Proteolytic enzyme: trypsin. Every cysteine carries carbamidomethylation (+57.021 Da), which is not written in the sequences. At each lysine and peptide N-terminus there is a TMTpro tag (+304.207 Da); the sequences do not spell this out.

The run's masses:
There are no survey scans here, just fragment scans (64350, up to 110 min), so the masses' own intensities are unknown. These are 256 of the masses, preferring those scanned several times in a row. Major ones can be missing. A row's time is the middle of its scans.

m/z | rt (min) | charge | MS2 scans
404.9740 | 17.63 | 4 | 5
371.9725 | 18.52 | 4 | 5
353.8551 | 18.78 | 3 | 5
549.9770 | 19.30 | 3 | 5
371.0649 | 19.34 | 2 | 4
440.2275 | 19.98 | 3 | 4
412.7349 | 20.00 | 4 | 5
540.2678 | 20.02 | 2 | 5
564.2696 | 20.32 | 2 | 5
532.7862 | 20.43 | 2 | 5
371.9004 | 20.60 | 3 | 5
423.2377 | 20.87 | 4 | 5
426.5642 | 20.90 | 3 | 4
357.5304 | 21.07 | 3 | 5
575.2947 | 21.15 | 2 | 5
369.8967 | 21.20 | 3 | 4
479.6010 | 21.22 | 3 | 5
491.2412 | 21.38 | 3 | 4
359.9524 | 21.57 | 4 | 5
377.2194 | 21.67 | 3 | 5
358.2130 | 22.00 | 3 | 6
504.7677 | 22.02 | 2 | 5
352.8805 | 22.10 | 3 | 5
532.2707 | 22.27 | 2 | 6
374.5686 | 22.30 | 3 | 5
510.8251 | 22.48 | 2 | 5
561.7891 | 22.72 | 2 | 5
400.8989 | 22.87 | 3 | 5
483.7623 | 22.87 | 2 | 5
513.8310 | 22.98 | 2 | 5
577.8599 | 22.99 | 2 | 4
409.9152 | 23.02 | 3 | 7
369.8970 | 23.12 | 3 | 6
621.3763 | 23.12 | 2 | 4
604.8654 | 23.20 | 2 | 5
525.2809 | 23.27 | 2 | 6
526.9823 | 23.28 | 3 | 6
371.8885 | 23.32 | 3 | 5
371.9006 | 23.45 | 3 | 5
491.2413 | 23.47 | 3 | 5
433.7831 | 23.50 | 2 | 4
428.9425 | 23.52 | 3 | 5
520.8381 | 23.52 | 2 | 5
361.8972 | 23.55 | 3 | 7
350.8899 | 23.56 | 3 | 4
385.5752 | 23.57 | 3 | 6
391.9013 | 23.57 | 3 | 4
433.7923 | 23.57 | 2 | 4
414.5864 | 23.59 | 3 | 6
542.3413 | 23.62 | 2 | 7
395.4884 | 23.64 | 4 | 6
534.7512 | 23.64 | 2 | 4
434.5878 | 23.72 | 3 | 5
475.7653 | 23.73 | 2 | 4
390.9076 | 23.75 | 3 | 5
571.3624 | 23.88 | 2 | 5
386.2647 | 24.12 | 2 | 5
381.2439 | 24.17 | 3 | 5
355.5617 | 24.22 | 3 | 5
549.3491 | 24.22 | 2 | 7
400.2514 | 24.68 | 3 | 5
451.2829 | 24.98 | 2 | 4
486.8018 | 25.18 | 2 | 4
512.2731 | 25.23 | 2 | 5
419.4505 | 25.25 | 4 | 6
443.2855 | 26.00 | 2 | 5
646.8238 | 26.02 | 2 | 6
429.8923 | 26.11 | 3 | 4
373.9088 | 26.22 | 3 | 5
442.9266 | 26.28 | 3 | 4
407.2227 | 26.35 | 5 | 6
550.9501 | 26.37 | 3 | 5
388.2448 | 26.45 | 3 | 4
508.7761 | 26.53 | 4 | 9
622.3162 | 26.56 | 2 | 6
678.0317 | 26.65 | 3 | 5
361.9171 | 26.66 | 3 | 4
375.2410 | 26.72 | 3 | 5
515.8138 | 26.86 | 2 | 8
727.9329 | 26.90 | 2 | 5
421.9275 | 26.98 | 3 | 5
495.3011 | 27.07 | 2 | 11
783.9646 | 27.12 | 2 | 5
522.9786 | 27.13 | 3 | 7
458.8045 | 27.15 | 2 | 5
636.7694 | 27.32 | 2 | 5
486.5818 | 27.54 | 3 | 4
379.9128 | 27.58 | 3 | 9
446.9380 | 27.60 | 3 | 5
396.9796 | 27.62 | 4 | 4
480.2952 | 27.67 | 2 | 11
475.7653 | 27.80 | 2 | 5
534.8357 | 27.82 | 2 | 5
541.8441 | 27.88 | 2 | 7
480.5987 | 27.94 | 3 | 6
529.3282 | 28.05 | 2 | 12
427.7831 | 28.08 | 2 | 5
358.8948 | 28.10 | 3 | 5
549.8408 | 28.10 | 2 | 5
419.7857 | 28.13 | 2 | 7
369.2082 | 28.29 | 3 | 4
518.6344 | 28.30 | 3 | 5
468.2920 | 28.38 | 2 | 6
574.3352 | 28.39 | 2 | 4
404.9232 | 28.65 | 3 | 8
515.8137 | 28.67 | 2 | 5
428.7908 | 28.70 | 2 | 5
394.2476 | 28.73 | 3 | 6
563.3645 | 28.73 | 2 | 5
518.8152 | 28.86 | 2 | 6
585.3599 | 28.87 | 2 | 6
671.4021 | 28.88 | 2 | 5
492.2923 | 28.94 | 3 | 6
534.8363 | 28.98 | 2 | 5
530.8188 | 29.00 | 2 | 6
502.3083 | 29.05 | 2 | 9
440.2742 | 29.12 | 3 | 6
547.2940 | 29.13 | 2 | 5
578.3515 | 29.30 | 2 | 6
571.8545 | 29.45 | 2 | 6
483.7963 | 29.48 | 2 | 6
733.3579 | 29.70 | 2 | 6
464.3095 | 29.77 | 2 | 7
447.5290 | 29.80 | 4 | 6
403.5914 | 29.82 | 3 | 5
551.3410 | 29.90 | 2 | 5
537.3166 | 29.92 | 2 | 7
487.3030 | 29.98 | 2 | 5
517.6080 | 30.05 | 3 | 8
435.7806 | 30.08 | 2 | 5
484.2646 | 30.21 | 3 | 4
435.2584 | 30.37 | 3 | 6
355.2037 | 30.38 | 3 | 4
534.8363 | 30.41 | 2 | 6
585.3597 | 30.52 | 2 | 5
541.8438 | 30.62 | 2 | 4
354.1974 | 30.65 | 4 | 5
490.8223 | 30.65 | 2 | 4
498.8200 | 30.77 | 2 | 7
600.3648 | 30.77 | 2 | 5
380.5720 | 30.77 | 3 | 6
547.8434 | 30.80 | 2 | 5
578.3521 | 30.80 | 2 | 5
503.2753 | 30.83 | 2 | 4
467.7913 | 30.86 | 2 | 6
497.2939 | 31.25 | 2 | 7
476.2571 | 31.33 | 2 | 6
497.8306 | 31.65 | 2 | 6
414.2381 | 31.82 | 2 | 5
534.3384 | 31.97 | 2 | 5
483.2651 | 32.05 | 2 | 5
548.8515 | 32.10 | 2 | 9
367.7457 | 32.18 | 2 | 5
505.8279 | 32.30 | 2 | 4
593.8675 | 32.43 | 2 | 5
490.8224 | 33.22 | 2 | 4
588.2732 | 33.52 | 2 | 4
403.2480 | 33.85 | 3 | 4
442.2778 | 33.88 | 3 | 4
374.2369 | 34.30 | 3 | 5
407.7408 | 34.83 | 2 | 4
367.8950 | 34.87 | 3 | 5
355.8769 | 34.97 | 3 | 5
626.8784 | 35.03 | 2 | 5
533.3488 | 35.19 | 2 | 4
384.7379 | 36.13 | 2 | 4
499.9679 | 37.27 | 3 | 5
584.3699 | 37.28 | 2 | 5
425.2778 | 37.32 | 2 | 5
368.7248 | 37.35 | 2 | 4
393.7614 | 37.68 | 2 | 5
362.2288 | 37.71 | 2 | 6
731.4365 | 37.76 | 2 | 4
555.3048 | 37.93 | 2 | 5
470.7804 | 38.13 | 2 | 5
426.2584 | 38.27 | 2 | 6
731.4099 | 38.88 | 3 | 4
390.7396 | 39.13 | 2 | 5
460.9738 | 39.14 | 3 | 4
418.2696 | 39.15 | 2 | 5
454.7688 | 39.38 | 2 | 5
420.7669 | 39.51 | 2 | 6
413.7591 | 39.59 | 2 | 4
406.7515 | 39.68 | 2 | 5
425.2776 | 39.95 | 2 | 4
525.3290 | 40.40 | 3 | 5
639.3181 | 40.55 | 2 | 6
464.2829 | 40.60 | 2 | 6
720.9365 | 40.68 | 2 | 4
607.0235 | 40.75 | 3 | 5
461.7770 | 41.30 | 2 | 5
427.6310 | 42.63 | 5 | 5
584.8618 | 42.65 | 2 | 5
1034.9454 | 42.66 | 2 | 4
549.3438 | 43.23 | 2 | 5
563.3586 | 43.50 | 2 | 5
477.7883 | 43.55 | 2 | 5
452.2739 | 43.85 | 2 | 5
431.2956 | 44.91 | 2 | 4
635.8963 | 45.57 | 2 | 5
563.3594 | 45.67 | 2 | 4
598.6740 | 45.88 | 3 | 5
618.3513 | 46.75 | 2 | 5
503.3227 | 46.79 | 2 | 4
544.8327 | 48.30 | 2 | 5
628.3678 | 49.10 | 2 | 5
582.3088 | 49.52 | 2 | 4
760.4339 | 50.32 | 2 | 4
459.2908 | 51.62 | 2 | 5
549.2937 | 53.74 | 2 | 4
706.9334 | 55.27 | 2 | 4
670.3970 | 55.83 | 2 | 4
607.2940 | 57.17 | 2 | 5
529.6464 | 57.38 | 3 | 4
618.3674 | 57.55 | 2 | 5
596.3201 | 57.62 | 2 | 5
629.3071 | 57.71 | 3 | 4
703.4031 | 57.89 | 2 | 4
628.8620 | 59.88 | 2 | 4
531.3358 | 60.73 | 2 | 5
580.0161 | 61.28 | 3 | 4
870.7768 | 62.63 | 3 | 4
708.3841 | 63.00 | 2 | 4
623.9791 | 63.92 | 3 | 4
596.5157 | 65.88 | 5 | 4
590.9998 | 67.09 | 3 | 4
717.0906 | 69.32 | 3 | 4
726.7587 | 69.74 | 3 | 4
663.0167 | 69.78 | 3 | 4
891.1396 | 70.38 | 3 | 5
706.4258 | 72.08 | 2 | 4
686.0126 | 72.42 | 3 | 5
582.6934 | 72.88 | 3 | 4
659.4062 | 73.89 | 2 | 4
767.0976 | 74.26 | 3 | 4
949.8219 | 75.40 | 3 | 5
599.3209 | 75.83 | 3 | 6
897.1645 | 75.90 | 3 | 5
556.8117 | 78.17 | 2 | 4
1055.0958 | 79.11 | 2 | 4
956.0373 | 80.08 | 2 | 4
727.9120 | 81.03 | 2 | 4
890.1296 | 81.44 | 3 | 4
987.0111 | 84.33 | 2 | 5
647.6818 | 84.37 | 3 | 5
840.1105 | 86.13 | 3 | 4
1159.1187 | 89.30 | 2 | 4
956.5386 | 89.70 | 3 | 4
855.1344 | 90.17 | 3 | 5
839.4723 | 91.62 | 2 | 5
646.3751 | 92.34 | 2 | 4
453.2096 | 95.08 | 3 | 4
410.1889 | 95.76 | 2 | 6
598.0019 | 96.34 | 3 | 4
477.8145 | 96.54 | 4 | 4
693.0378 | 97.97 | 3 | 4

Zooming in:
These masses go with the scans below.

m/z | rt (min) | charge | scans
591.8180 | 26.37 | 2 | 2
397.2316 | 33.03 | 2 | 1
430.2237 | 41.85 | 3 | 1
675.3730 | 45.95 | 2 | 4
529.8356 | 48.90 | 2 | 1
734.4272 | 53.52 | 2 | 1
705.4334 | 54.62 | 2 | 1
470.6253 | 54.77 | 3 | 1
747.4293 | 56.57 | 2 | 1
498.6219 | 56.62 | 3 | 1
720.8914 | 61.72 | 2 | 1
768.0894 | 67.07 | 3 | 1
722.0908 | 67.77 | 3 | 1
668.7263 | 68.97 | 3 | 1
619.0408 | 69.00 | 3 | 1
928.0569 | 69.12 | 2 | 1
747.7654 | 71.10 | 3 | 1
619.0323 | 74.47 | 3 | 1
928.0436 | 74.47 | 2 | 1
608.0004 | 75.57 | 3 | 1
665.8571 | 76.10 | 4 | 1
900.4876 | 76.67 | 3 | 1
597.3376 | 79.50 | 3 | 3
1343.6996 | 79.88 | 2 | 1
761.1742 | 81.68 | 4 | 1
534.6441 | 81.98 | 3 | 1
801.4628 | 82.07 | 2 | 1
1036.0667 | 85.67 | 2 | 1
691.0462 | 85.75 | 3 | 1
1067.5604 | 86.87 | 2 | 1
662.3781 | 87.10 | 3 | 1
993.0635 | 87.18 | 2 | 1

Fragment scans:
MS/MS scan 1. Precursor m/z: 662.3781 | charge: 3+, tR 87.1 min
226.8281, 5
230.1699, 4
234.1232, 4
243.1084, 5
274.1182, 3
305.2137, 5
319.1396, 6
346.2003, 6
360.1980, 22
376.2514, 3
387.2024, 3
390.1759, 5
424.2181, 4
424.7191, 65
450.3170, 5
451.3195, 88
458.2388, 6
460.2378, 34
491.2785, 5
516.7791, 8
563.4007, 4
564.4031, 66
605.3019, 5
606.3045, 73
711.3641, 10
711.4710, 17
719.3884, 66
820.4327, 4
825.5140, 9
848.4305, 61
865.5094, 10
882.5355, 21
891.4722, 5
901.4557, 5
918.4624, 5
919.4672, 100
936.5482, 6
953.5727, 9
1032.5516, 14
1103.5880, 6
Assignment: ADDIEALAGNFIK (near certain)
Peaks accounted for: 919.4672 -> b6, 451.3195 -> y1, 606.3045 -> b3, 719.3884 -> b4, 564.4031 -> y2, 848.4305 -> b5, 882.5355 -> y5, 711.4710 -> y3, 1032.5516 -> b7, 865.5094 -> y5-NH3, 953.5727 -> y6, 825.5140 -> y4, 319.1396 -> internal GNF, 936.5482 -> y6-NH3, 1103.5880 -> b8, 491.2785 -> b2, 305.2137 -> whole tag, 243.1084 -> internal AGN, 891.4722 -> a6, 390.1759 -> internal AGNF, 901.4557 -> b6-H2O, 820.4327 -> a5, 376.2514 -> b1

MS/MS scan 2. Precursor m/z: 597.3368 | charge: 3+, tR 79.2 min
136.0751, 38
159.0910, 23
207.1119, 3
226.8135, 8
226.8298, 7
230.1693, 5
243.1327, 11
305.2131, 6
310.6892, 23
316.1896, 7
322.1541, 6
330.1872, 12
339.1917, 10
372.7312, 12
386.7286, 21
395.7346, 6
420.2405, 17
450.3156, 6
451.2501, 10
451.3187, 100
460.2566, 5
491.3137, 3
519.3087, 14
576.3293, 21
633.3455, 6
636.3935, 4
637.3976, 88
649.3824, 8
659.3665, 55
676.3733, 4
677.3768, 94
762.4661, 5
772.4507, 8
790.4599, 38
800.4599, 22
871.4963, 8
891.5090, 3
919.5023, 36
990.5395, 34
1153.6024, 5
Assignment: DVGTLEAYWK (near certain)
Peaks accounted for: 451.3187 -> y1, 677.3768 -> b4, 637.3976 -> y2, 659.3665 -> b4-H2O, 136.0751 -> imm(Y), 790.4599 -> b5, 919.5023 -> b6, 990.5395 -> b7, 310.6892 -> y2-NH3 2+, 159.0910 -> imm(W), 800.4599 -> y3, 576.3293 -> b3, 420.2405 -> b1, 519.3087 -> b2, 243.1327 -> internal LE, 871.4963 -> y4, 649.3824 -> a4, 772.4507 -> b5-H2O, 305.2131 -> whole tag, 762.4661 -> a5, 1153.6024 -> b8, 891.5090 -> a6, 491.3137 -> a2

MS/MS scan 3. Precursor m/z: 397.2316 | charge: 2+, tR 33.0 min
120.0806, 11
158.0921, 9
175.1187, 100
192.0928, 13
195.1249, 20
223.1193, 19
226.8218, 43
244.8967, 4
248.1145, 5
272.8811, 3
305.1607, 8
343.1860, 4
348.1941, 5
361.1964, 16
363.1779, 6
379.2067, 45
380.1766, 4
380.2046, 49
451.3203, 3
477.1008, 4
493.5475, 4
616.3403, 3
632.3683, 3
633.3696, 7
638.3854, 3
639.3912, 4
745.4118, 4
Assignment: no peptide assigned

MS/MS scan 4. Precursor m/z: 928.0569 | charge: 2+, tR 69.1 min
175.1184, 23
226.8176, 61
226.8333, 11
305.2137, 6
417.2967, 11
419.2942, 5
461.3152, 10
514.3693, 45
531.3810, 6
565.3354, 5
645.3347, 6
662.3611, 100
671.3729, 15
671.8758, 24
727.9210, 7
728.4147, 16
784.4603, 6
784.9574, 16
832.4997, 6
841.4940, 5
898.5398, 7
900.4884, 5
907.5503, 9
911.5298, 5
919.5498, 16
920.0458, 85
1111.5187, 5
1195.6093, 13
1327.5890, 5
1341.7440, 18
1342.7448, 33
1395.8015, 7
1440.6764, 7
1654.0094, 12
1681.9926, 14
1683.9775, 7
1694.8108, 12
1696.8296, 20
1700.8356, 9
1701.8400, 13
Assignment: RLQELNAPDIIIR (near certain)
Peaks accounted for: 514.3693 -> y4, 671.8758 -> b9 2+ M+1, 175.1184 -> y1, 1341.7440 -> b9, 919.5498 -> p-NH3 2+, 671.3729 -> b9 2+, 461.3152 -> b1, 727.9210 -> b10 2+, 305.2137 -> whole tag, 784.4603 -> b11 2+, 565.3354 -> b7 2+, 911.5298 -> y8

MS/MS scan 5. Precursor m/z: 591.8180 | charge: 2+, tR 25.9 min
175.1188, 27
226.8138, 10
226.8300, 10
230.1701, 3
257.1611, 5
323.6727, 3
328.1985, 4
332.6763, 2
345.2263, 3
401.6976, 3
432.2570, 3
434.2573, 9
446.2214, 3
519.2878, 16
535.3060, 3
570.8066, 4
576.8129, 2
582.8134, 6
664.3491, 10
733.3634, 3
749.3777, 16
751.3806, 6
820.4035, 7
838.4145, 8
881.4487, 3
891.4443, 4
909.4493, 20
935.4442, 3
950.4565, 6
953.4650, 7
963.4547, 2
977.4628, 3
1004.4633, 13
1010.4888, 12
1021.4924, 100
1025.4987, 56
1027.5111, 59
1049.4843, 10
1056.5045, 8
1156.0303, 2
Assignment: ETESSAVR (near certain)
Peaks accounted for: 175.1188 -> y1, 909.4493 -> b6, 749.3777 -> y7, 519.2878 -> y5, 664.3491 -> b3, 434.2573 -> b1, 838.4145 -> b5, 820.4035 -> b5-H2O, 582.8134 -> p-H2O 2+, 751.3806 -> b4, 257.1611 -> y2-NH3, 891.4443 -> b6-H2O, 328.1985 -> y3-NH3, 535.3060 -> b2, 345.2263 -> y3, 432.2570 -> y4, 733.3634 -> b4-H2O, 881.4487 -> a6

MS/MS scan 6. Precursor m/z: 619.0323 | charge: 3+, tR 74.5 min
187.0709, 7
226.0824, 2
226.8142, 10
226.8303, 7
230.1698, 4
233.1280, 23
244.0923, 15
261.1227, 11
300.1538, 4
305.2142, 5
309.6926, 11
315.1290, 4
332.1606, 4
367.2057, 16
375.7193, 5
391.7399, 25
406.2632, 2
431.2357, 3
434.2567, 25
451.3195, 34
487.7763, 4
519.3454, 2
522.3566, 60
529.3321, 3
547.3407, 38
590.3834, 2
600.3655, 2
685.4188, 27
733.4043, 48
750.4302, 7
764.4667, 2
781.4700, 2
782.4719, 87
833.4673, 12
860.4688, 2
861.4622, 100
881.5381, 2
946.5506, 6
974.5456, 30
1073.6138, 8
Assignment: ELADQLVPYAK (near certain)
Peaks accounted for: 861.4622 -> b5, 782.4719 -> y4, 522.3566 -> y2, 733.4043 -> b4, 547.3407 -> b2, 451.3195 -> y1, 974.5456 -> b6, 685.4188 -> y3, 391.7399 -> y4 2+, 434.2567 -> b1, 233.1280 -> internal PY-CO, 244.0923 -> internal DQ, 833.4673 -> a5, 261.1227 -> internal PY, 1073.6138 -> b7, 187.0709 -> internal AD, 946.5506 -> a6, 305.2142 -> whole tag, 300.1538 -> internal LAD, 315.1290 -> internal ADQ, 332.1606 -> internal PYA, 529.3321 -> b2-H2O, 519.3454 -> a2, 600.3655 -> b3-H2O, 881.5381 -> y5, 406.2632 -> a1, 590.3834 -> a3, 764.4667 -> y4-H2O

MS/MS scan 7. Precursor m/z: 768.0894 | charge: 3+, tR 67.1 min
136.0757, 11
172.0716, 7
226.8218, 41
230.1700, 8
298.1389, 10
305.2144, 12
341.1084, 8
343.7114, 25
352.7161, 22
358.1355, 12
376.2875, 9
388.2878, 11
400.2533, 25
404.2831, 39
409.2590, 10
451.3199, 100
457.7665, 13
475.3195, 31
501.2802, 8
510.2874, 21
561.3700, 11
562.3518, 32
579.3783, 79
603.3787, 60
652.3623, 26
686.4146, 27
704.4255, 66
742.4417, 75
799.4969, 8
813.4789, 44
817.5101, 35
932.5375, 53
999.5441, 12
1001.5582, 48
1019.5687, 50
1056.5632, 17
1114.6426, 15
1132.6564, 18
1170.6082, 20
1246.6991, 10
Assignment: VAQTLDSINGGEAYQK (near certain)
Peaks accounted for: 451.3199 -> y1, 579.3783 -> y2, 742.4417 -> y3, 704.4255 -> b4, 603.3787 -> b3, 932.5375 -> b6, 1019.5687 -> b7, 1001.5582 -> b7-H2O, 813.4789 -> y4, 404.2831 -> b1, 817.5101 -> b5, 562.3518 -> y2-NH3, 475.3195 -> b2, 686.4146 -> b4-H2O, 1170.6082 -> y8, 1132.6564 -> b8, 1056.5632 -> y7, 1114.6426 -> b8-H2O, 358.1355 -> internal NGGE, 999.5441 -> y6, 305.2144 -> whole tag, 561.3700 -> y2-H2O, 136.0757 -> imm(Y), 1246.6991 -> b9, 376.2875 -> a1, 799.4969 -> b5-H2O, 172.0716 -> internal NG

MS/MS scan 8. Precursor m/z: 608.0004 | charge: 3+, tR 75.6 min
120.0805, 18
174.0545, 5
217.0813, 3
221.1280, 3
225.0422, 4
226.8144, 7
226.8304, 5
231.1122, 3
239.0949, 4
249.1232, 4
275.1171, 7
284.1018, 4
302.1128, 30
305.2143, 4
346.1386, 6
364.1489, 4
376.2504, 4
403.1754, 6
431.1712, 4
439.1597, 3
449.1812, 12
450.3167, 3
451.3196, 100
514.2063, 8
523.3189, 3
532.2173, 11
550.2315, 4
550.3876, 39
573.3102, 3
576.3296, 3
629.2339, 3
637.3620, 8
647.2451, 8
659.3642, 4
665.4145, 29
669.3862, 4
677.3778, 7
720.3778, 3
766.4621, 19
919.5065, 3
Against scan 2, the neutral mass is about 31.99 Da heavier. The peaks in common include scan 2's b3, b4, b6 and y1. Moved by the same mass: scan 2's y2 to 669.3862.
Assignment: DVGTLEAYW[+31.9898]K (very likely)
Peaks accounted for: 451.3196 -> y1, 677.3778 -> b4, 346.1386 -> internal EAY-H2O, 305.2143 -> whole tag, 669.3862 -> y2, 364.1489 -> internal EAY, 659.3642 -> b4-H2O, 576.3296 -> b3, 573.3102 -> y6 2+, 919.5065 -> b6

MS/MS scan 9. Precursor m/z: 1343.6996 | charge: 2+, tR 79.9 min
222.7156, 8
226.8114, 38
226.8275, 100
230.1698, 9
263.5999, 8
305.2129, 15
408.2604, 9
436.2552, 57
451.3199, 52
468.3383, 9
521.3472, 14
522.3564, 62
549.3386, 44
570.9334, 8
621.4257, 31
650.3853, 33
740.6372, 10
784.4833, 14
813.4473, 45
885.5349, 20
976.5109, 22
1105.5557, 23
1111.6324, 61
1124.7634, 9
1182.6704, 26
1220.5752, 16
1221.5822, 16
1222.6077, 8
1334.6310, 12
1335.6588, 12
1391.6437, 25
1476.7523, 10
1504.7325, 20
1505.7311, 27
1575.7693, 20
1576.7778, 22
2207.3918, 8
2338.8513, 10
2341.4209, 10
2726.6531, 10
Assignment: MITYYEDNGIAPETYVAK (near certain)
Peaks accounted for: 522.3564 -> y2, 1111.6324 -> y7, 436.2552 -> b1, 451.3199 -> y1, 813.4473 -> b4, 549.3386 -> b2, 650.3853 -> b3, 621.4257 -> y3, 1505.7311 -> b10 M+1, 1182.6704 -> y8, 1391.6437 -> b9, 1105.5557 -> b6, 976.5109 -> b5, 1576.7778 -> b11 M+1, 885.5349 -> y5, 1575.7693 -> b11, 1504.7325 -> b10, 1221.5822 -> b7 M+1, 1220.5752 -> b7, 305.2129 -> whole tag, 521.3472 -> a2, 784.4833 -> y4, 1334.6310 -> b8, 408.2604 -> a1

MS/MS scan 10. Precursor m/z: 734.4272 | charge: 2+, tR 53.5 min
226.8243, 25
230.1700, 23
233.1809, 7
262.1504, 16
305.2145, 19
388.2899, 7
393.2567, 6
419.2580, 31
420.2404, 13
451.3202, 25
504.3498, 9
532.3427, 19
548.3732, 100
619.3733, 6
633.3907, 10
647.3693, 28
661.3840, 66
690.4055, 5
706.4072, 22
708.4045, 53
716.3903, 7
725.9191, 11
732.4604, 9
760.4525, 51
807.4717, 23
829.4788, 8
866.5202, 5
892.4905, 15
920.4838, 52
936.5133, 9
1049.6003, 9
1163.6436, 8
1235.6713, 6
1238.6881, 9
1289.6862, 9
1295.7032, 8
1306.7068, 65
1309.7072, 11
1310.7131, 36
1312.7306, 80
Assignment: NLEVCPK (near certain)
Peaks accounted for: 548.3732 -> y2, 661.3840 -> b3, 708.4045 -> y3, 920.4838 -> b5, 760.4525 -> b4, 419.2580 -> b1, 451.3202 -> y1, 807.4717 -> y4, 305.2145 -> whole tag, 532.3427 -> b2, 892.4905 -> a5, 725.9191 -> p-NH3 2+, 633.3907 -> a3, 504.3498 -> a2, 936.5133 -> y5, 732.4604 -> a4, 1049.6003 -> y6

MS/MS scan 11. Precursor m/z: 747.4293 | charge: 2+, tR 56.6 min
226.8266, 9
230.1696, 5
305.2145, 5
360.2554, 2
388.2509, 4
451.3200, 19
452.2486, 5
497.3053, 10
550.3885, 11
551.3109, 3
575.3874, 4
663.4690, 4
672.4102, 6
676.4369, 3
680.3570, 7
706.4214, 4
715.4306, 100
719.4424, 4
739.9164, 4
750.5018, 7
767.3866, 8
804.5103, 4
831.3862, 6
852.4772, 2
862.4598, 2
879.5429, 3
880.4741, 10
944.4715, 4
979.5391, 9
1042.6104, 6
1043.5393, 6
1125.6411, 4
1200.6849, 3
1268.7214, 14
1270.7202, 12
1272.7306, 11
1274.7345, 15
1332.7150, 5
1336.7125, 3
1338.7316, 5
Assignment: M[+15.9949]YESIVK (near certain)
Peaks accounted for: 715.4306 -> p-CH4SO 2+, 451.3200 -> y1, 550.3885 -> y2, 880.4741 -> b5-CH4SO, 979.5391 -> b6-CH4SO, 767.3866 -> b4-CH4SO, 750.5018 -> y4, 680.3570 -> b3-CH4SO, 1042.6104 -> y6, 1043.5393 -> b6, 831.3862 -> b4, 305.2145 -> whole tag, 452.2486 -> b1, 944.4715 -> b5, 663.4690 -> y3, 879.5429 -> y5, 551.3109 -> b2-CH4SO

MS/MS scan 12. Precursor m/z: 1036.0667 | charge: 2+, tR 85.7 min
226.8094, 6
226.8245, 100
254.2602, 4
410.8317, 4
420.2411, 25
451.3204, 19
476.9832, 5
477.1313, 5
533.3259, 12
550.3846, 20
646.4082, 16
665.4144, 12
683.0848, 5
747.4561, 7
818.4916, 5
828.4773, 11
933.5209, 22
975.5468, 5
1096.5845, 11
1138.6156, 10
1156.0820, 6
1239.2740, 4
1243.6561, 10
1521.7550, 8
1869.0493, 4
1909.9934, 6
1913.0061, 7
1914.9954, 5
Assignment: DILTADYFYDVK (near certain)
Peaks accounted for: 420.2411 -> b1, 933.5209 -> b6, 550.3846 -> y2, 451.3204 -> y1, 646.4082 -> b3, 665.4144 -> y3, 533.3259 -> b2, 1096.5845 -> b7, 828.4773 -> y4, 1243.6561 -> b8, 1138.6156 -> y6, 1521.7550 -> b10, 747.4561 -> b4, 975.5468 -> y5, 818.4916 -> b5

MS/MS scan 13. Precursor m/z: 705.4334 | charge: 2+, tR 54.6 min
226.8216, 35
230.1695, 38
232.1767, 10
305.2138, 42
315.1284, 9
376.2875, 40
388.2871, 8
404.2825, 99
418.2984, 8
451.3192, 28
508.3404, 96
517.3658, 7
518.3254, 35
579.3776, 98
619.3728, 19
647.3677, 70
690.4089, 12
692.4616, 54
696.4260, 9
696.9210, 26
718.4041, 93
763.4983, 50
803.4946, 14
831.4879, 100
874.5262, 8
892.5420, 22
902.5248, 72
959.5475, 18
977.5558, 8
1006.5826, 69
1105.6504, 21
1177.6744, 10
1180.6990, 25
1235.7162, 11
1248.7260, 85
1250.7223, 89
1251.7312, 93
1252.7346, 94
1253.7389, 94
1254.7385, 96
Assignment: VNEALAGK (near certain)
Peaks accounted for: 831.4879 -> b5, 404.2825 -> b1, 579.3776 -> y3, 508.3404 -> y2, 718.4041 -> b4, 902.5248 -> b6, 647.3677 -> b3, 1006.5826 -> y7, 692.4616 -> y4, 763.4983 -> y5, 305.2138 -> whole tag, 376.2875 -> a1, 518.3254 -> b2, 451.3192 -> y1, 696.9210 -> p-NH3 2+, 892.5420 -> y6, 619.3728 -> a3, 959.5475 -> b7, 803.4946 -> a5, 690.4089 -> a4, 315.1284 -> internal NEA, 696.4260 -> p-H2O 2+, 874.5262 -> y6-H2O

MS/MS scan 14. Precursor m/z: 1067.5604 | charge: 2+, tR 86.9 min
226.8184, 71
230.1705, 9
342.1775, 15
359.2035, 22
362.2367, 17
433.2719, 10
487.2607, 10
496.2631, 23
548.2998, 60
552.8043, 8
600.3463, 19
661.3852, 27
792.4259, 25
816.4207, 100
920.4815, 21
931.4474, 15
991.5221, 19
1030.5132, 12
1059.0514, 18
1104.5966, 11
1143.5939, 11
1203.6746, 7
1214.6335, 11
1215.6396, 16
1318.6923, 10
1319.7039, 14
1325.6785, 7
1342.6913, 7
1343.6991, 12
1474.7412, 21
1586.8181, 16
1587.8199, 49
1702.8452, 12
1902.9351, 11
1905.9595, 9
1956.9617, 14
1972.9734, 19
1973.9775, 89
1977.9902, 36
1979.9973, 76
Assignment: GADLMQALVDSELQPSR (near certain)
Peaks accounted for: 816.4207 -> y7, 548.2998 -> b3, 661.3852 -> b4, 792.4259 -> b5, 359.2035 -> y3, 920.4815 -> b6, 600.3463 -> y5, 991.5221 -> b7, 1059.0514 -> p-NH3 2+, 362.2367 -> b1, 1586.8181 -> y14, 342.1775 -> y3-NH3, 931.4474 -> y8, 1319.7039 -> b10 M+1, 1030.5132 -> y9, 1143.5939 -> y10, 1104.5966 -> b8, 1214.6335 -> y11, 433.2719 -> b2, 1318.6923 -> b10, 487.2607 -> y4, 1325.6785 -> y12-NH3, 1203.6746 -> b9, 1342.6913 -> y12

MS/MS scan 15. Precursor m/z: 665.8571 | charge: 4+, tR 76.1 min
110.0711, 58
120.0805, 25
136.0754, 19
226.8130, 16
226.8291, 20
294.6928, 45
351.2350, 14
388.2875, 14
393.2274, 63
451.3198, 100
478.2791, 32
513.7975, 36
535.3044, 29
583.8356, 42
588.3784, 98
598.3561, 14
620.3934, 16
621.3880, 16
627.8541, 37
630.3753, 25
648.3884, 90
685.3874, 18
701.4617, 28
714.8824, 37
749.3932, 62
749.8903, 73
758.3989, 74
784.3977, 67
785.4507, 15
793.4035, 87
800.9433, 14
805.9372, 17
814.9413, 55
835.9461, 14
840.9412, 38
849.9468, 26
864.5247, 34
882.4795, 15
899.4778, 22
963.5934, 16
Assignment: ADKAGDFDSLFEASM[+15.9949]K (very likely)
Peaks accounted for: 451.3198 -> y1, 758.3989 -> b9 2+, 749.8903 -> b9-NH3 2+, 749.3932 -> b9-H2O 2+, 814.9413 -> b10 2+, 583.8356 -> b6 2+, 714.8824 -> b8 2+, 120.0805 -> imm(F), 685.3874 -> y3, 805.9372 -> b10-H2O 2+, 621.3880 -> y3-CH4SO, 598.3561 -> y2
Probably co-isolated: ETIHLGALDEDSIVYIHK, 4+, precursor 666.12. Ions: 535.3044 -> b2, 588.3784 -> y2, 648.3884 -> b3, 701.4617 -> y3, 785.4507 -> b4, 864.5247 -> y4, 963.5934 -> y5

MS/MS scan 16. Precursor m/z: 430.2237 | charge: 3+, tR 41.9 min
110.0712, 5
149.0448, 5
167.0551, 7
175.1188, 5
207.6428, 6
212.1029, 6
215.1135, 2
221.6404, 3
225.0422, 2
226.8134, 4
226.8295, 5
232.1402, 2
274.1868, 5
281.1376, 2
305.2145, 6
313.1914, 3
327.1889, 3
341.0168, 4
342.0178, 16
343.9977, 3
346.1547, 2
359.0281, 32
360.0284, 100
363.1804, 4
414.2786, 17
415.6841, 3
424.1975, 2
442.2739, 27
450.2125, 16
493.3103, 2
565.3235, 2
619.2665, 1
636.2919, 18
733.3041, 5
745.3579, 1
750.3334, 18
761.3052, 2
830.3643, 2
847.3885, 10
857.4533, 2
Assignment: HPNWSMGR (near certain)
Peaks accounted for: 442.2739 -> b1, 750.3334 -> y6, 636.2919 -> y5, 414.2786 -> a1, 450.2125 -> y4, 847.3885 -> y7, 305.2145 -> whole tag, 212.1029 -> internal PN, 110.0712 -> imm(H), 175.1188 -> y1, 733.3041 -> y6-NH3, 363.1804 -> y3, 327.1889 -> b3 2+, 415.6841 -> y7-NH3 2+, 221.6404 -> b1 2+, 346.1547 -> y3-NH3, 830.3643 -> y7-NH3, 232.1402 -> y2, 215.1135 -> y2-NH3, 424.1975 -> y7 2+, 619.2665 -> y5-NH3

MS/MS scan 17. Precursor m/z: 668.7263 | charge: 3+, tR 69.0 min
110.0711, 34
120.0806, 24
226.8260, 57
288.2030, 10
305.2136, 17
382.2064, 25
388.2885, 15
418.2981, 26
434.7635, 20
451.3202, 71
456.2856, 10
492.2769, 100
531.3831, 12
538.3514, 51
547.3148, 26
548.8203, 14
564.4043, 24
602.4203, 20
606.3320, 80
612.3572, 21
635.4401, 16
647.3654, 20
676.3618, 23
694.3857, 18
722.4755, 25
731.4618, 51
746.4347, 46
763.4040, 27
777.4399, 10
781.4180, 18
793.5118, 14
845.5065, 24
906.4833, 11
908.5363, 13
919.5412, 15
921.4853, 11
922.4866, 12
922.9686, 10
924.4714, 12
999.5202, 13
Assignment: LLAEHN[+0.9840]LDASAIK (near certain)
Peaks accounted for: 492.2769 -> b6 2+, 606.3320 -> b8 2+, 451.3202 -> y1, 731.4618 -> b4, 110.0711 -> imm(H), 418.2981 -> b1, 722.4755 -> y4, 564.4043 -> y2, 676.3618 -> b10-H2O 2+, 434.7635 -> b5 2+, 602.4203 -> b3, 305.2136 -> whole tag, 635.4401 -> y3, 793.5118 -> y5, 548.8203 -> b7 2+, 908.5363 -> y6, 531.3831 -> b2

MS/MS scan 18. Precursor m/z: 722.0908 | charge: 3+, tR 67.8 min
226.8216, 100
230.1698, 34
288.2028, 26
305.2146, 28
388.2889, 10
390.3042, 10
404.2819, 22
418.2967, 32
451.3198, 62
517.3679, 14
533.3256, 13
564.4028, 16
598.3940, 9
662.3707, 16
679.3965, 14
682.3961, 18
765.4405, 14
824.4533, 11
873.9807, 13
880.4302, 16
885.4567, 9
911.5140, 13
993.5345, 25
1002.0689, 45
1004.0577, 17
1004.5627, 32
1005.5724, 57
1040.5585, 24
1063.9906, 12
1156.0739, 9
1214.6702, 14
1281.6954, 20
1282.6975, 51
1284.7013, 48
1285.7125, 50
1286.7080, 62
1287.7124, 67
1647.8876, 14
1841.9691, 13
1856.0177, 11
Assignment: IVAQAQAEIEAERK (toss-up)
Peaks accounted for: 451.3198 -> y1, 418.2967 -> b1, 305.2146 -> whole tag, 1647.8876 -> y12, 517.3679 -> b2, 873.9807 -> y13 2+, 824.4533 -> y12 2+, 390.3042 -> a1

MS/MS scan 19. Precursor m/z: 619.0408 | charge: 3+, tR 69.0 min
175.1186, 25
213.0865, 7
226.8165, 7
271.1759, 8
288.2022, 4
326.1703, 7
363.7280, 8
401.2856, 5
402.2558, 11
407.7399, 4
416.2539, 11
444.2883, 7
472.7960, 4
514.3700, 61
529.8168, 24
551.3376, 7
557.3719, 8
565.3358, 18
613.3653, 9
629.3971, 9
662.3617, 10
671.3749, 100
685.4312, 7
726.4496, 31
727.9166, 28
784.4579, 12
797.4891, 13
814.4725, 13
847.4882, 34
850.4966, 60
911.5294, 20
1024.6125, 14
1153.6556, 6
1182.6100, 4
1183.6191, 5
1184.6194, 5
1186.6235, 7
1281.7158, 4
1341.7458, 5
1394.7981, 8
Same neutral mass as scan 4, at another charge and at about the same time. Recurring here: that scan's b7 2+, b9, b9 2+, b10 2+, b11 2+, y1, y4 and y8.
Assignment: RLQELNAPDIIIR (near certain)
Peaks accounted for: 671.3749 -> b9 2+, 514.3700 -> y4, 726.4496 -> y6, 727.9166 -> b10 2+, 175.1186 -> y1, 529.8168 -> b6 2+, 911.5294 -> y8, 565.3358 -> b7 2+, 1024.6125 -> y9, 814.4725 -> b4-NH3, 797.4891 -> y7, 784.4579 -> b11 2+, 416.2539 -> b4 2+, 629.3971 -> y5, 613.3653 -> p-NH3 3+, 271.1759 -> y2-NH3, 1394.7981 -> y12, 557.3719 -> b2-NH3, 363.7280 -> y6 2+, 685.4312 -> b3-NH3, 326.1703 -> internal PDI, 213.0865 -> internal PD, 1153.6556 -> y10, 401.2856 -> y3, 1341.7458 -> b9, 1281.7158 -> y11, 472.7960 -> b5 2+, 288.2022 -> y2, 407.7399 -> b4-NH3 2+

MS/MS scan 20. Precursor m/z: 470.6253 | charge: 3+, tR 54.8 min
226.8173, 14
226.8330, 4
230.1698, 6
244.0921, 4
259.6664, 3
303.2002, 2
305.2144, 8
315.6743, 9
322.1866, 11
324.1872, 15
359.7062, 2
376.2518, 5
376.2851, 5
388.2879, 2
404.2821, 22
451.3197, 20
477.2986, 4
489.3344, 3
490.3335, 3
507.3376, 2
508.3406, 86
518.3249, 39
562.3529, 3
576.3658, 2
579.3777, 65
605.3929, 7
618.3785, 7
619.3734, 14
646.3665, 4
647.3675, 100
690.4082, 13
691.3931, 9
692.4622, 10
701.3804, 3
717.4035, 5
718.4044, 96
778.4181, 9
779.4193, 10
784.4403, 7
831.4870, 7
The same neutral mass as scan 13, in a different charge state and at about the same time. The peaks in common include scan 13's b2, b3, b4, b5, y1, y2, y3 and y4.
Assignment: VNEALAGK (near certain)
Peaks accounted for: 647.3675 -> b3, 718.4044 -> b4, 508.3406 -> y2, 579.3777 -> y3, 518.3249 -> b2, 404.2821 -> b1, 451.3197 -> y1, 619.3734 -> a3, 690.4082 -> a4, 692.4622 -> y4, 305.2144 -> whole tag, 831.4870 -> b5, 376.2851 -> a1, 244.0921 -> internal NE, 562.3529 -> y3-NH3, 490.3335 -> a2, 701.3804 -> b4-NH3

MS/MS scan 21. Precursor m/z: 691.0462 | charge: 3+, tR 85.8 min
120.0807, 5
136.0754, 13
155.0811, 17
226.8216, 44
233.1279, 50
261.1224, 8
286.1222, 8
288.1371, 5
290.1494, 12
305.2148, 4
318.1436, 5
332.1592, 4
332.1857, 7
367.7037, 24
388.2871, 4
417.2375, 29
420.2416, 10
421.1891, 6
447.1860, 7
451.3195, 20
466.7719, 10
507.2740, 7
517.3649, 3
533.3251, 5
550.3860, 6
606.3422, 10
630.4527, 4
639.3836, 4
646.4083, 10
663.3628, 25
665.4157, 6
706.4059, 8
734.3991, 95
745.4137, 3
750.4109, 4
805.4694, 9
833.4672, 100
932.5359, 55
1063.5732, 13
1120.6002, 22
Same neutral mass as scan 12, at another charge and at about the same time. The peaks in common include that scan's b1, b2, b3, y1, y2 and y3.
Assignment: DILTADYFYDVK (very likely)
Peaks accounted for: 1120.6002 -> y6-H2O, 451.3195 -> y1, 136.0754 -> imm(Y), 420.2416 -> b1, 646.4083 -> b3, 665.4157 -> y3, 550.3860 -> y2, 120.0807 -> imm(F), 533.3251 -> b2, 305.2148 -> whole tag

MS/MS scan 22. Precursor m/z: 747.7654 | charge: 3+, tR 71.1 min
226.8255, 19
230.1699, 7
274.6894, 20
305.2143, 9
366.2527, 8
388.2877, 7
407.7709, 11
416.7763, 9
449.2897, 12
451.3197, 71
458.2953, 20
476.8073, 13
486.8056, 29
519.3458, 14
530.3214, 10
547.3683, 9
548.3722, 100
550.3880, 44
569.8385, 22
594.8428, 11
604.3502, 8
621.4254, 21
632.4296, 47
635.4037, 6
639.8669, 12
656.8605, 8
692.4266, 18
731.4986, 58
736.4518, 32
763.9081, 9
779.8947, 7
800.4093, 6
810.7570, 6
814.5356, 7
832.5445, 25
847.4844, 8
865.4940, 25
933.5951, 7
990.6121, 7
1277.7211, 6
Assignment: TLLVTTGSEAVEN[+0.9840]AVK (near certain)
Peaks accounted for: 451.3197 -> y1, 731.4986 -> b4, 632.4296 -> b3, 550.3880 -> y2, 736.4518 -> y4, 832.5445 -> b5, 865.4940 -> y5, 621.4254 -> y3, 519.3458 -> b2, 305.2143 -> whole tag, 847.4844 -> y5-H2O, 933.5951 -> b6, 814.5356 -> b5-H2O, 990.6121 -> b7, 1277.7211 -> b10

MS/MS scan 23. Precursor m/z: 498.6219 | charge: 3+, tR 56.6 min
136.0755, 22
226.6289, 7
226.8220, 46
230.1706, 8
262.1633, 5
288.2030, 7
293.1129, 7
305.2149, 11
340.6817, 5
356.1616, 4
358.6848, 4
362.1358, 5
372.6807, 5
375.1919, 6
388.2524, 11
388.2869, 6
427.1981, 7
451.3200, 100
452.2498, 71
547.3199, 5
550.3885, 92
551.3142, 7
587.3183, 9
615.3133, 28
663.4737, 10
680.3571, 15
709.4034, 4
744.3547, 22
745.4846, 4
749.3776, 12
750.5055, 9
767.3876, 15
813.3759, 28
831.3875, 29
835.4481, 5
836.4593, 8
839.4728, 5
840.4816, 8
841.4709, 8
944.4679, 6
Same neutral mass as scan 11, in a different charge state and at about the same time. Shared peaks include that scan's b1, b4, b5, y1, y2, y3 and y4.
Assignment: M[+15.9949]YESIVK (near certain)
Peaks accounted for: 451.3200 -> y1, 550.3885 -> y2, 452.2498 -> b1, 831.3875 -> b4, 615.3133 -> b2, 813.3759 -> b4-H2O, 136.0755 -> imm(Y), 744.3547 -> b3, 767.3876 -> b4-CH4SO, 680.3571 -> b3-CH4SO, 305.2149 -> whole tag, 663.4737 -> y3, 587.3183 -> a2, 750.5055 -> y4, 551.3142 -> b2-CH4SO, 293.1129 -> internal YE, 944.4679 -> b5

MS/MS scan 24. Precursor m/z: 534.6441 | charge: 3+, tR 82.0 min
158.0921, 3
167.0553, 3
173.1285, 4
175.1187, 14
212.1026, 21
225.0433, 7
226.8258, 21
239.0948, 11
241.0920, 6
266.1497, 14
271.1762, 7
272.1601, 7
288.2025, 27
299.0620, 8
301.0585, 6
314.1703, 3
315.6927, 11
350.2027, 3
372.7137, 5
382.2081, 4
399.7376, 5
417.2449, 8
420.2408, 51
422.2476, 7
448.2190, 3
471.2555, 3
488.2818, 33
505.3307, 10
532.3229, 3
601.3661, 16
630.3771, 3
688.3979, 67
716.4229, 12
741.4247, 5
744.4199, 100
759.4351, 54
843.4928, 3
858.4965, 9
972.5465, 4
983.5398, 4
Assignment: DLPNVASLAELR (near certain)
Peaks accounted for: 744.4199 -> b4, 688.3979 -> y6, 759.4351 -> y7, 420.2408 -> b1, 488.2818 -> y4, 288.2025 -> y2, 212.1026 -> internal PN, 601.3661 -> y5, 175.1187 -> y1, 716.4229 -> a4, 505.3307 -> a2, 858.4965 -> y8, 417.2449 -> y3, 272.1601 -> internal ASL, 271.1762 -> y2-NH3, 741.4247 -> y7-H2O, 382.2081 -> internal PNVA, 972.5465 -> y9, 983.5398 -> b7-H2O, 471.2555 -> y4-NH3, 843.4928 -> b5, 158.0921 -> y1-NH3, 630.3771 -> b3, 314.1703 -> internal LAE

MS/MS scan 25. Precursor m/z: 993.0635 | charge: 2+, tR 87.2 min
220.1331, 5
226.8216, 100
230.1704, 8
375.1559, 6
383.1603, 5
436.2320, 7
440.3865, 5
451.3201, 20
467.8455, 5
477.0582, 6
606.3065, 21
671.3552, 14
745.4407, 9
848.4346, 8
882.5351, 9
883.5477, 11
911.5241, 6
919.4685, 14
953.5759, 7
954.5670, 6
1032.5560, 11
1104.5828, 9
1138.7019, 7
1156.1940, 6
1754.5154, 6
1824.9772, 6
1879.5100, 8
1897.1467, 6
The same neutral mass as scan 1, at another charge and at about the same time. The peaks in common include scan 1's b3, b5, b6, b7, y1, y5 and y6.
Assignment: ADDIEALAGNFIK (near certain)
Peaks accounted for: 606.3065 -> b3, 451.3201 -> y1, 919.4685 -> b6, 1032.5560 -> b7, 882.5351 -> y5, 848.4346 -> b5, 953.5759 -> y6

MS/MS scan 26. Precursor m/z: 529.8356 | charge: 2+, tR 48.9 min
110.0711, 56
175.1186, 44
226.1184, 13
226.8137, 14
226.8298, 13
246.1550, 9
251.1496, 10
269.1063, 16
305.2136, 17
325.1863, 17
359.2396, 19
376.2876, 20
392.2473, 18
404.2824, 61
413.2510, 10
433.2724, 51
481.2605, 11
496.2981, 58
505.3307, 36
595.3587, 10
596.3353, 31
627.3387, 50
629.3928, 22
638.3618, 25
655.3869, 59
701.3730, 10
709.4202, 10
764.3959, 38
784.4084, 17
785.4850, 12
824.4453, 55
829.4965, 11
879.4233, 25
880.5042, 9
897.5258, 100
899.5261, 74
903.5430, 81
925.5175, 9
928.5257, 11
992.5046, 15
Assignment: VPQVGVR (toss-up)
Peaks accounted for: 404.2824 -> b1, 655.3869 -> y6, 175.1186 -> y1, 638.3618 -> y6-NH3, 629.3928 -> b3, 376.2876 -> a1, 325.1863 -> internal PQV, 305.2136 -> whole tag, 785.4850 -> b5, 413.2510 -> y4-NH3

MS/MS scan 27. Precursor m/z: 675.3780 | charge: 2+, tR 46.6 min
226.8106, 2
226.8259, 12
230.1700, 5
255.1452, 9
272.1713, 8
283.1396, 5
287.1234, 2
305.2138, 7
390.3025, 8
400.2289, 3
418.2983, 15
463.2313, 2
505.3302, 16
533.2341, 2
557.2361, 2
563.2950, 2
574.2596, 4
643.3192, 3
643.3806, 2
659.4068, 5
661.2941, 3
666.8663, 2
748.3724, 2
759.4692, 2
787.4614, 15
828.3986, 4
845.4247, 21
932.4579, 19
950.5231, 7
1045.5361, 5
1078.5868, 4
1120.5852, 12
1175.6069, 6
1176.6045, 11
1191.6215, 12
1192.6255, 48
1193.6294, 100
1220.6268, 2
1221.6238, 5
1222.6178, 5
Assignment: LSPGQYQPR (near certain)
Peaks accounted for: 845.4247 -> y7, 932.4579 -> y8, 505.3302 -> b2, 418.2983 -> b1, 787.4614 -> b5, 255.1452 -> y2-NH3, 390.3025 -> a1, 272.1713 -> y2, 950.5231 -> b6, 305.2138 -> whole tag, 659.4068 -> b4, 283.1396 -> internal PGQ, 1078.5868 -> b7, 574.2596 -> internal PGQYQ, 828.3986 -> y7-NH3, 400.2289 -> y3, 666.8663 -> p-NH3 2+, 748.3724 -> y6, 759.4692 -> a5, 563.2950 -> y4

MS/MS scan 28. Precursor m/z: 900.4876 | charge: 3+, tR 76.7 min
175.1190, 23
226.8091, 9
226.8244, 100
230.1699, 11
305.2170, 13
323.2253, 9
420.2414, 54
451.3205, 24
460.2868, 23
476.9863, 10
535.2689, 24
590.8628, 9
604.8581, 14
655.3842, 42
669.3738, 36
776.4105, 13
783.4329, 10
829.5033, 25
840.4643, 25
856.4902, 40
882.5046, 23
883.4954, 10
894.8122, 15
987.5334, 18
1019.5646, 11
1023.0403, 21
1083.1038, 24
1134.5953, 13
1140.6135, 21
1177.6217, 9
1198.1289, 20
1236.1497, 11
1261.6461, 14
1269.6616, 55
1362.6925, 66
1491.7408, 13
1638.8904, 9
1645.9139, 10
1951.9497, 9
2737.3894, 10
Assignment: N[+0.9840]DQLKEPMFFGQPVNVAR (near certain)
Peaks accounted for: 1362.6925 -> y12, 420.2414 -> b1, 655.3842 -> y6, 669.3738 -> b6 2+, 840.4643 -> y8, 535.2689 -> b2, 1083.1038 -> y16 2+, 175.1190 -> y1, 1023.0403 -> b12 2+, 1140.6135 -> y17 2+, 987.5334 -> y9, 894.8122 -> p-NH3 3+, 604.8581 -> b5 2+, 776.4105 -> b4, 1491.7408 -> y13, 1134.5953 -> y10, 783.4329 -> y7

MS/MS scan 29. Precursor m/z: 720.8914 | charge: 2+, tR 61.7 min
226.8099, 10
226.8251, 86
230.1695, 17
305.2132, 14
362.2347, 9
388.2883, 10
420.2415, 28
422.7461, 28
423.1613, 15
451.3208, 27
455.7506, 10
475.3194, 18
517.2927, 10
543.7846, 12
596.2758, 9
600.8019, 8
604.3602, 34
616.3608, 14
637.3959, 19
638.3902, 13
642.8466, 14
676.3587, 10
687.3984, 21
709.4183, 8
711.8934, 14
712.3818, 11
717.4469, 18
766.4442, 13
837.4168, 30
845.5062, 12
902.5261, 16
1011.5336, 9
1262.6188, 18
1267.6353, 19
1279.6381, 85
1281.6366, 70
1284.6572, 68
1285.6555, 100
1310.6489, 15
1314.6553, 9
Assignment: no reliable match

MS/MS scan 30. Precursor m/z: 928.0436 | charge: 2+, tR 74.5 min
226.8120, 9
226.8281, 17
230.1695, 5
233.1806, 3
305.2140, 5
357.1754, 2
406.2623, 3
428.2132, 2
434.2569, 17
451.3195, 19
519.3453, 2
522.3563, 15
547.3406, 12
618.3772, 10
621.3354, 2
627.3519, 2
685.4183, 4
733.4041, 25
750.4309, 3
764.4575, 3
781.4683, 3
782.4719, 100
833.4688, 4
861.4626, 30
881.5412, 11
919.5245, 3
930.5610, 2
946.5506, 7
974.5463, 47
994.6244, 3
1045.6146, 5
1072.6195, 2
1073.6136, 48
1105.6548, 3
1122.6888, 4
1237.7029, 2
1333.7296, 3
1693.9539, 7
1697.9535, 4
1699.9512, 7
Same neutral mass as scan 6, at another charge and at about the same time. The peaks in common include scan 6's b5, b6, b7, y1, y2, y3, y4 and y5.
Assignment: ELADQLVPYAK (near certain)
Peaks accounted for: 782.4719 -> y4, 1073.6136 -> b7, 974.5463 -> b6, 861.4626 -> b5, 733.4041 -> b4, 451.3195 -> y1, 434.2569 -> b1, 522.3563 -> y2, 547.3406 -> b2, 881.5412 -> y5, 618.3772 -> b3, 946.5506 -> a6, 1045.6146 -> a7, 305.2140 -> whole tag, 685.4183 -> y3, 833.4688 -> a5, 1122.6888 -> y7, 994.6244 -> y6, 1105.6548 -> y7-NH3, 1333.7296 -> b9, 764.4575 -> y4-H2O, 919.5245 -> p-NH3 2+, 406.2623 -> a1, 428.2132 -> internal LADQ, 519.3453 -> a2, 357.1754 -> internal DQL, 1237.7029 -> y8

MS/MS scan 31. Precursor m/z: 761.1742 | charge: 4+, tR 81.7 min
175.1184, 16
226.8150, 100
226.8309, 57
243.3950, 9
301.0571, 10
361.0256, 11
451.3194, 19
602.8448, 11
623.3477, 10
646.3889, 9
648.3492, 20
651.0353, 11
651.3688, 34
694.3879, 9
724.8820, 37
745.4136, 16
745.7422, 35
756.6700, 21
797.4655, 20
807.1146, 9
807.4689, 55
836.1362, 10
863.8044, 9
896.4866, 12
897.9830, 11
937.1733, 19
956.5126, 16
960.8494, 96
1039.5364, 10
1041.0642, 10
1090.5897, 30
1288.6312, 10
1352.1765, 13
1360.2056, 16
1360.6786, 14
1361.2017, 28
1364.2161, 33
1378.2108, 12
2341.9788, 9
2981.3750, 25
Assignment: VSTVRDIEEDKAPADLASTFLR (very likely)
Peaks accounted for: 807.4689 -> y7, 724.8820 -> b10 2+, 745.7422 -> b15 3+, 651.3688 -> b12 3+, 1090.5897 -> y10, 756.6700 -> p-H2O 4+, 797.4655 -> y12 2+, 175.1184 -> y1, 602.8448 -> b8 2+, 623.3477 -> y5, 836.1362 -> b18 3+, 807.1146 -> b17 3+, 694.3879 -> y6

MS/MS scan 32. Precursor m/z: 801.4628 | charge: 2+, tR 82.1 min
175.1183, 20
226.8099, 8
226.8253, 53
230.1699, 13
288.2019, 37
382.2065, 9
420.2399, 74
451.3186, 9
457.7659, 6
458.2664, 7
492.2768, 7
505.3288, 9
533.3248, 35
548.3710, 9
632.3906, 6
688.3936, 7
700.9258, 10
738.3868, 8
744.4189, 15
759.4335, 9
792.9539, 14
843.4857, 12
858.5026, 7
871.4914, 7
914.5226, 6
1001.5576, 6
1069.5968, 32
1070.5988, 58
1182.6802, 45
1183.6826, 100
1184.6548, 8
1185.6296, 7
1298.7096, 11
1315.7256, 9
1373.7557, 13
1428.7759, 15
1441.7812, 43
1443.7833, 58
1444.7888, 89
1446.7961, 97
Same neutral mass as scan 24, at another charge and at about the same time. The peaks in common include scan 24's b1, b4, b5, y1, y2, y6, y7 and y8.
Assignment: DLPNVASLAELR (near certain)
Peaks accounted for: 420.2399 -> b1, 1182.6802 -> y11, 288.2019 -> y2, 533.3248 -> b2, 1069.5968 -> y10, 175.1183 -> y1, 744.4189 -> b4, 792.9539 -> p-NH3 2+, 843.4857 -> b5, 759.4335 -> y7, 505.3288 -> a2, 382.2065 -> internal PNVA, 858.5026 -> y8, 688.3936 -> y6, 1001.5576 -> b7, 914.5226 -> b6

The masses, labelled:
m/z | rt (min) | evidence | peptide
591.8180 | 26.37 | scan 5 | ETESSAVR
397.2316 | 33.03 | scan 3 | unknown
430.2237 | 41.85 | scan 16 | HPNWSMGR
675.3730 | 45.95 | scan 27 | LSPGQYQPR
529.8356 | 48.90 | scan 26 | VPQVGVR (only a guess)
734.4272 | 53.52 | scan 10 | NLEVCPK
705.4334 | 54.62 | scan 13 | VNEALAGK
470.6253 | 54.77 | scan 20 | VNEALAGK
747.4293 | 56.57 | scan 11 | M[+15.9949]YESIVK
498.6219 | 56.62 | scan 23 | M[+15.9949]YESIVK
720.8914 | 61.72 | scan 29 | unknown
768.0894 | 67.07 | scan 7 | VAQTLDSINGGEAYQK
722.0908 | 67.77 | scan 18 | IVAQAQAEIEAERK (uncertain)
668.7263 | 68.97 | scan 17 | LLAEHN[+0.9840]LDASAIK
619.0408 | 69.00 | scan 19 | RLQELNAPDIIIR
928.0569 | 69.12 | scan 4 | RLQELNAPDIIIR
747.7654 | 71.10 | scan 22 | TLLVTTGSEAVEN[+0.9840]AVK
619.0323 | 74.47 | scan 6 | ELADQLVPYAK
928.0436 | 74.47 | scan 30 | ELADQLVPYAK
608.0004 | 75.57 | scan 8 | DVGTLEAYW[+31.9898]K
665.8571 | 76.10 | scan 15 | ADKAGDFDSLFEASM[+15.9949]K
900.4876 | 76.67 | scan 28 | N[+0.9840]DQLKEPMFFGQPVNVAR
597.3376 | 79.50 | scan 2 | DVGTLEAYWK
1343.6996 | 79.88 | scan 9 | MITYYEDNGIAPETYVAK
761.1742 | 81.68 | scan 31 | VSTVRDIEEDKAPADLASTFLR
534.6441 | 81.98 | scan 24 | DLPNVASLAELR
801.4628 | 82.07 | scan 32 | DLPNVASLAELR
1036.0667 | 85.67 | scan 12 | DILTADYFYDVK
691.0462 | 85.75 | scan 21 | DILTADYFYDVK
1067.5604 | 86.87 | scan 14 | GADLMQALVDSELQPSR
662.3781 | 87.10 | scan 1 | ADDIEALAGNFIK
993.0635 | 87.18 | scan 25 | ADDIEALAGNFIK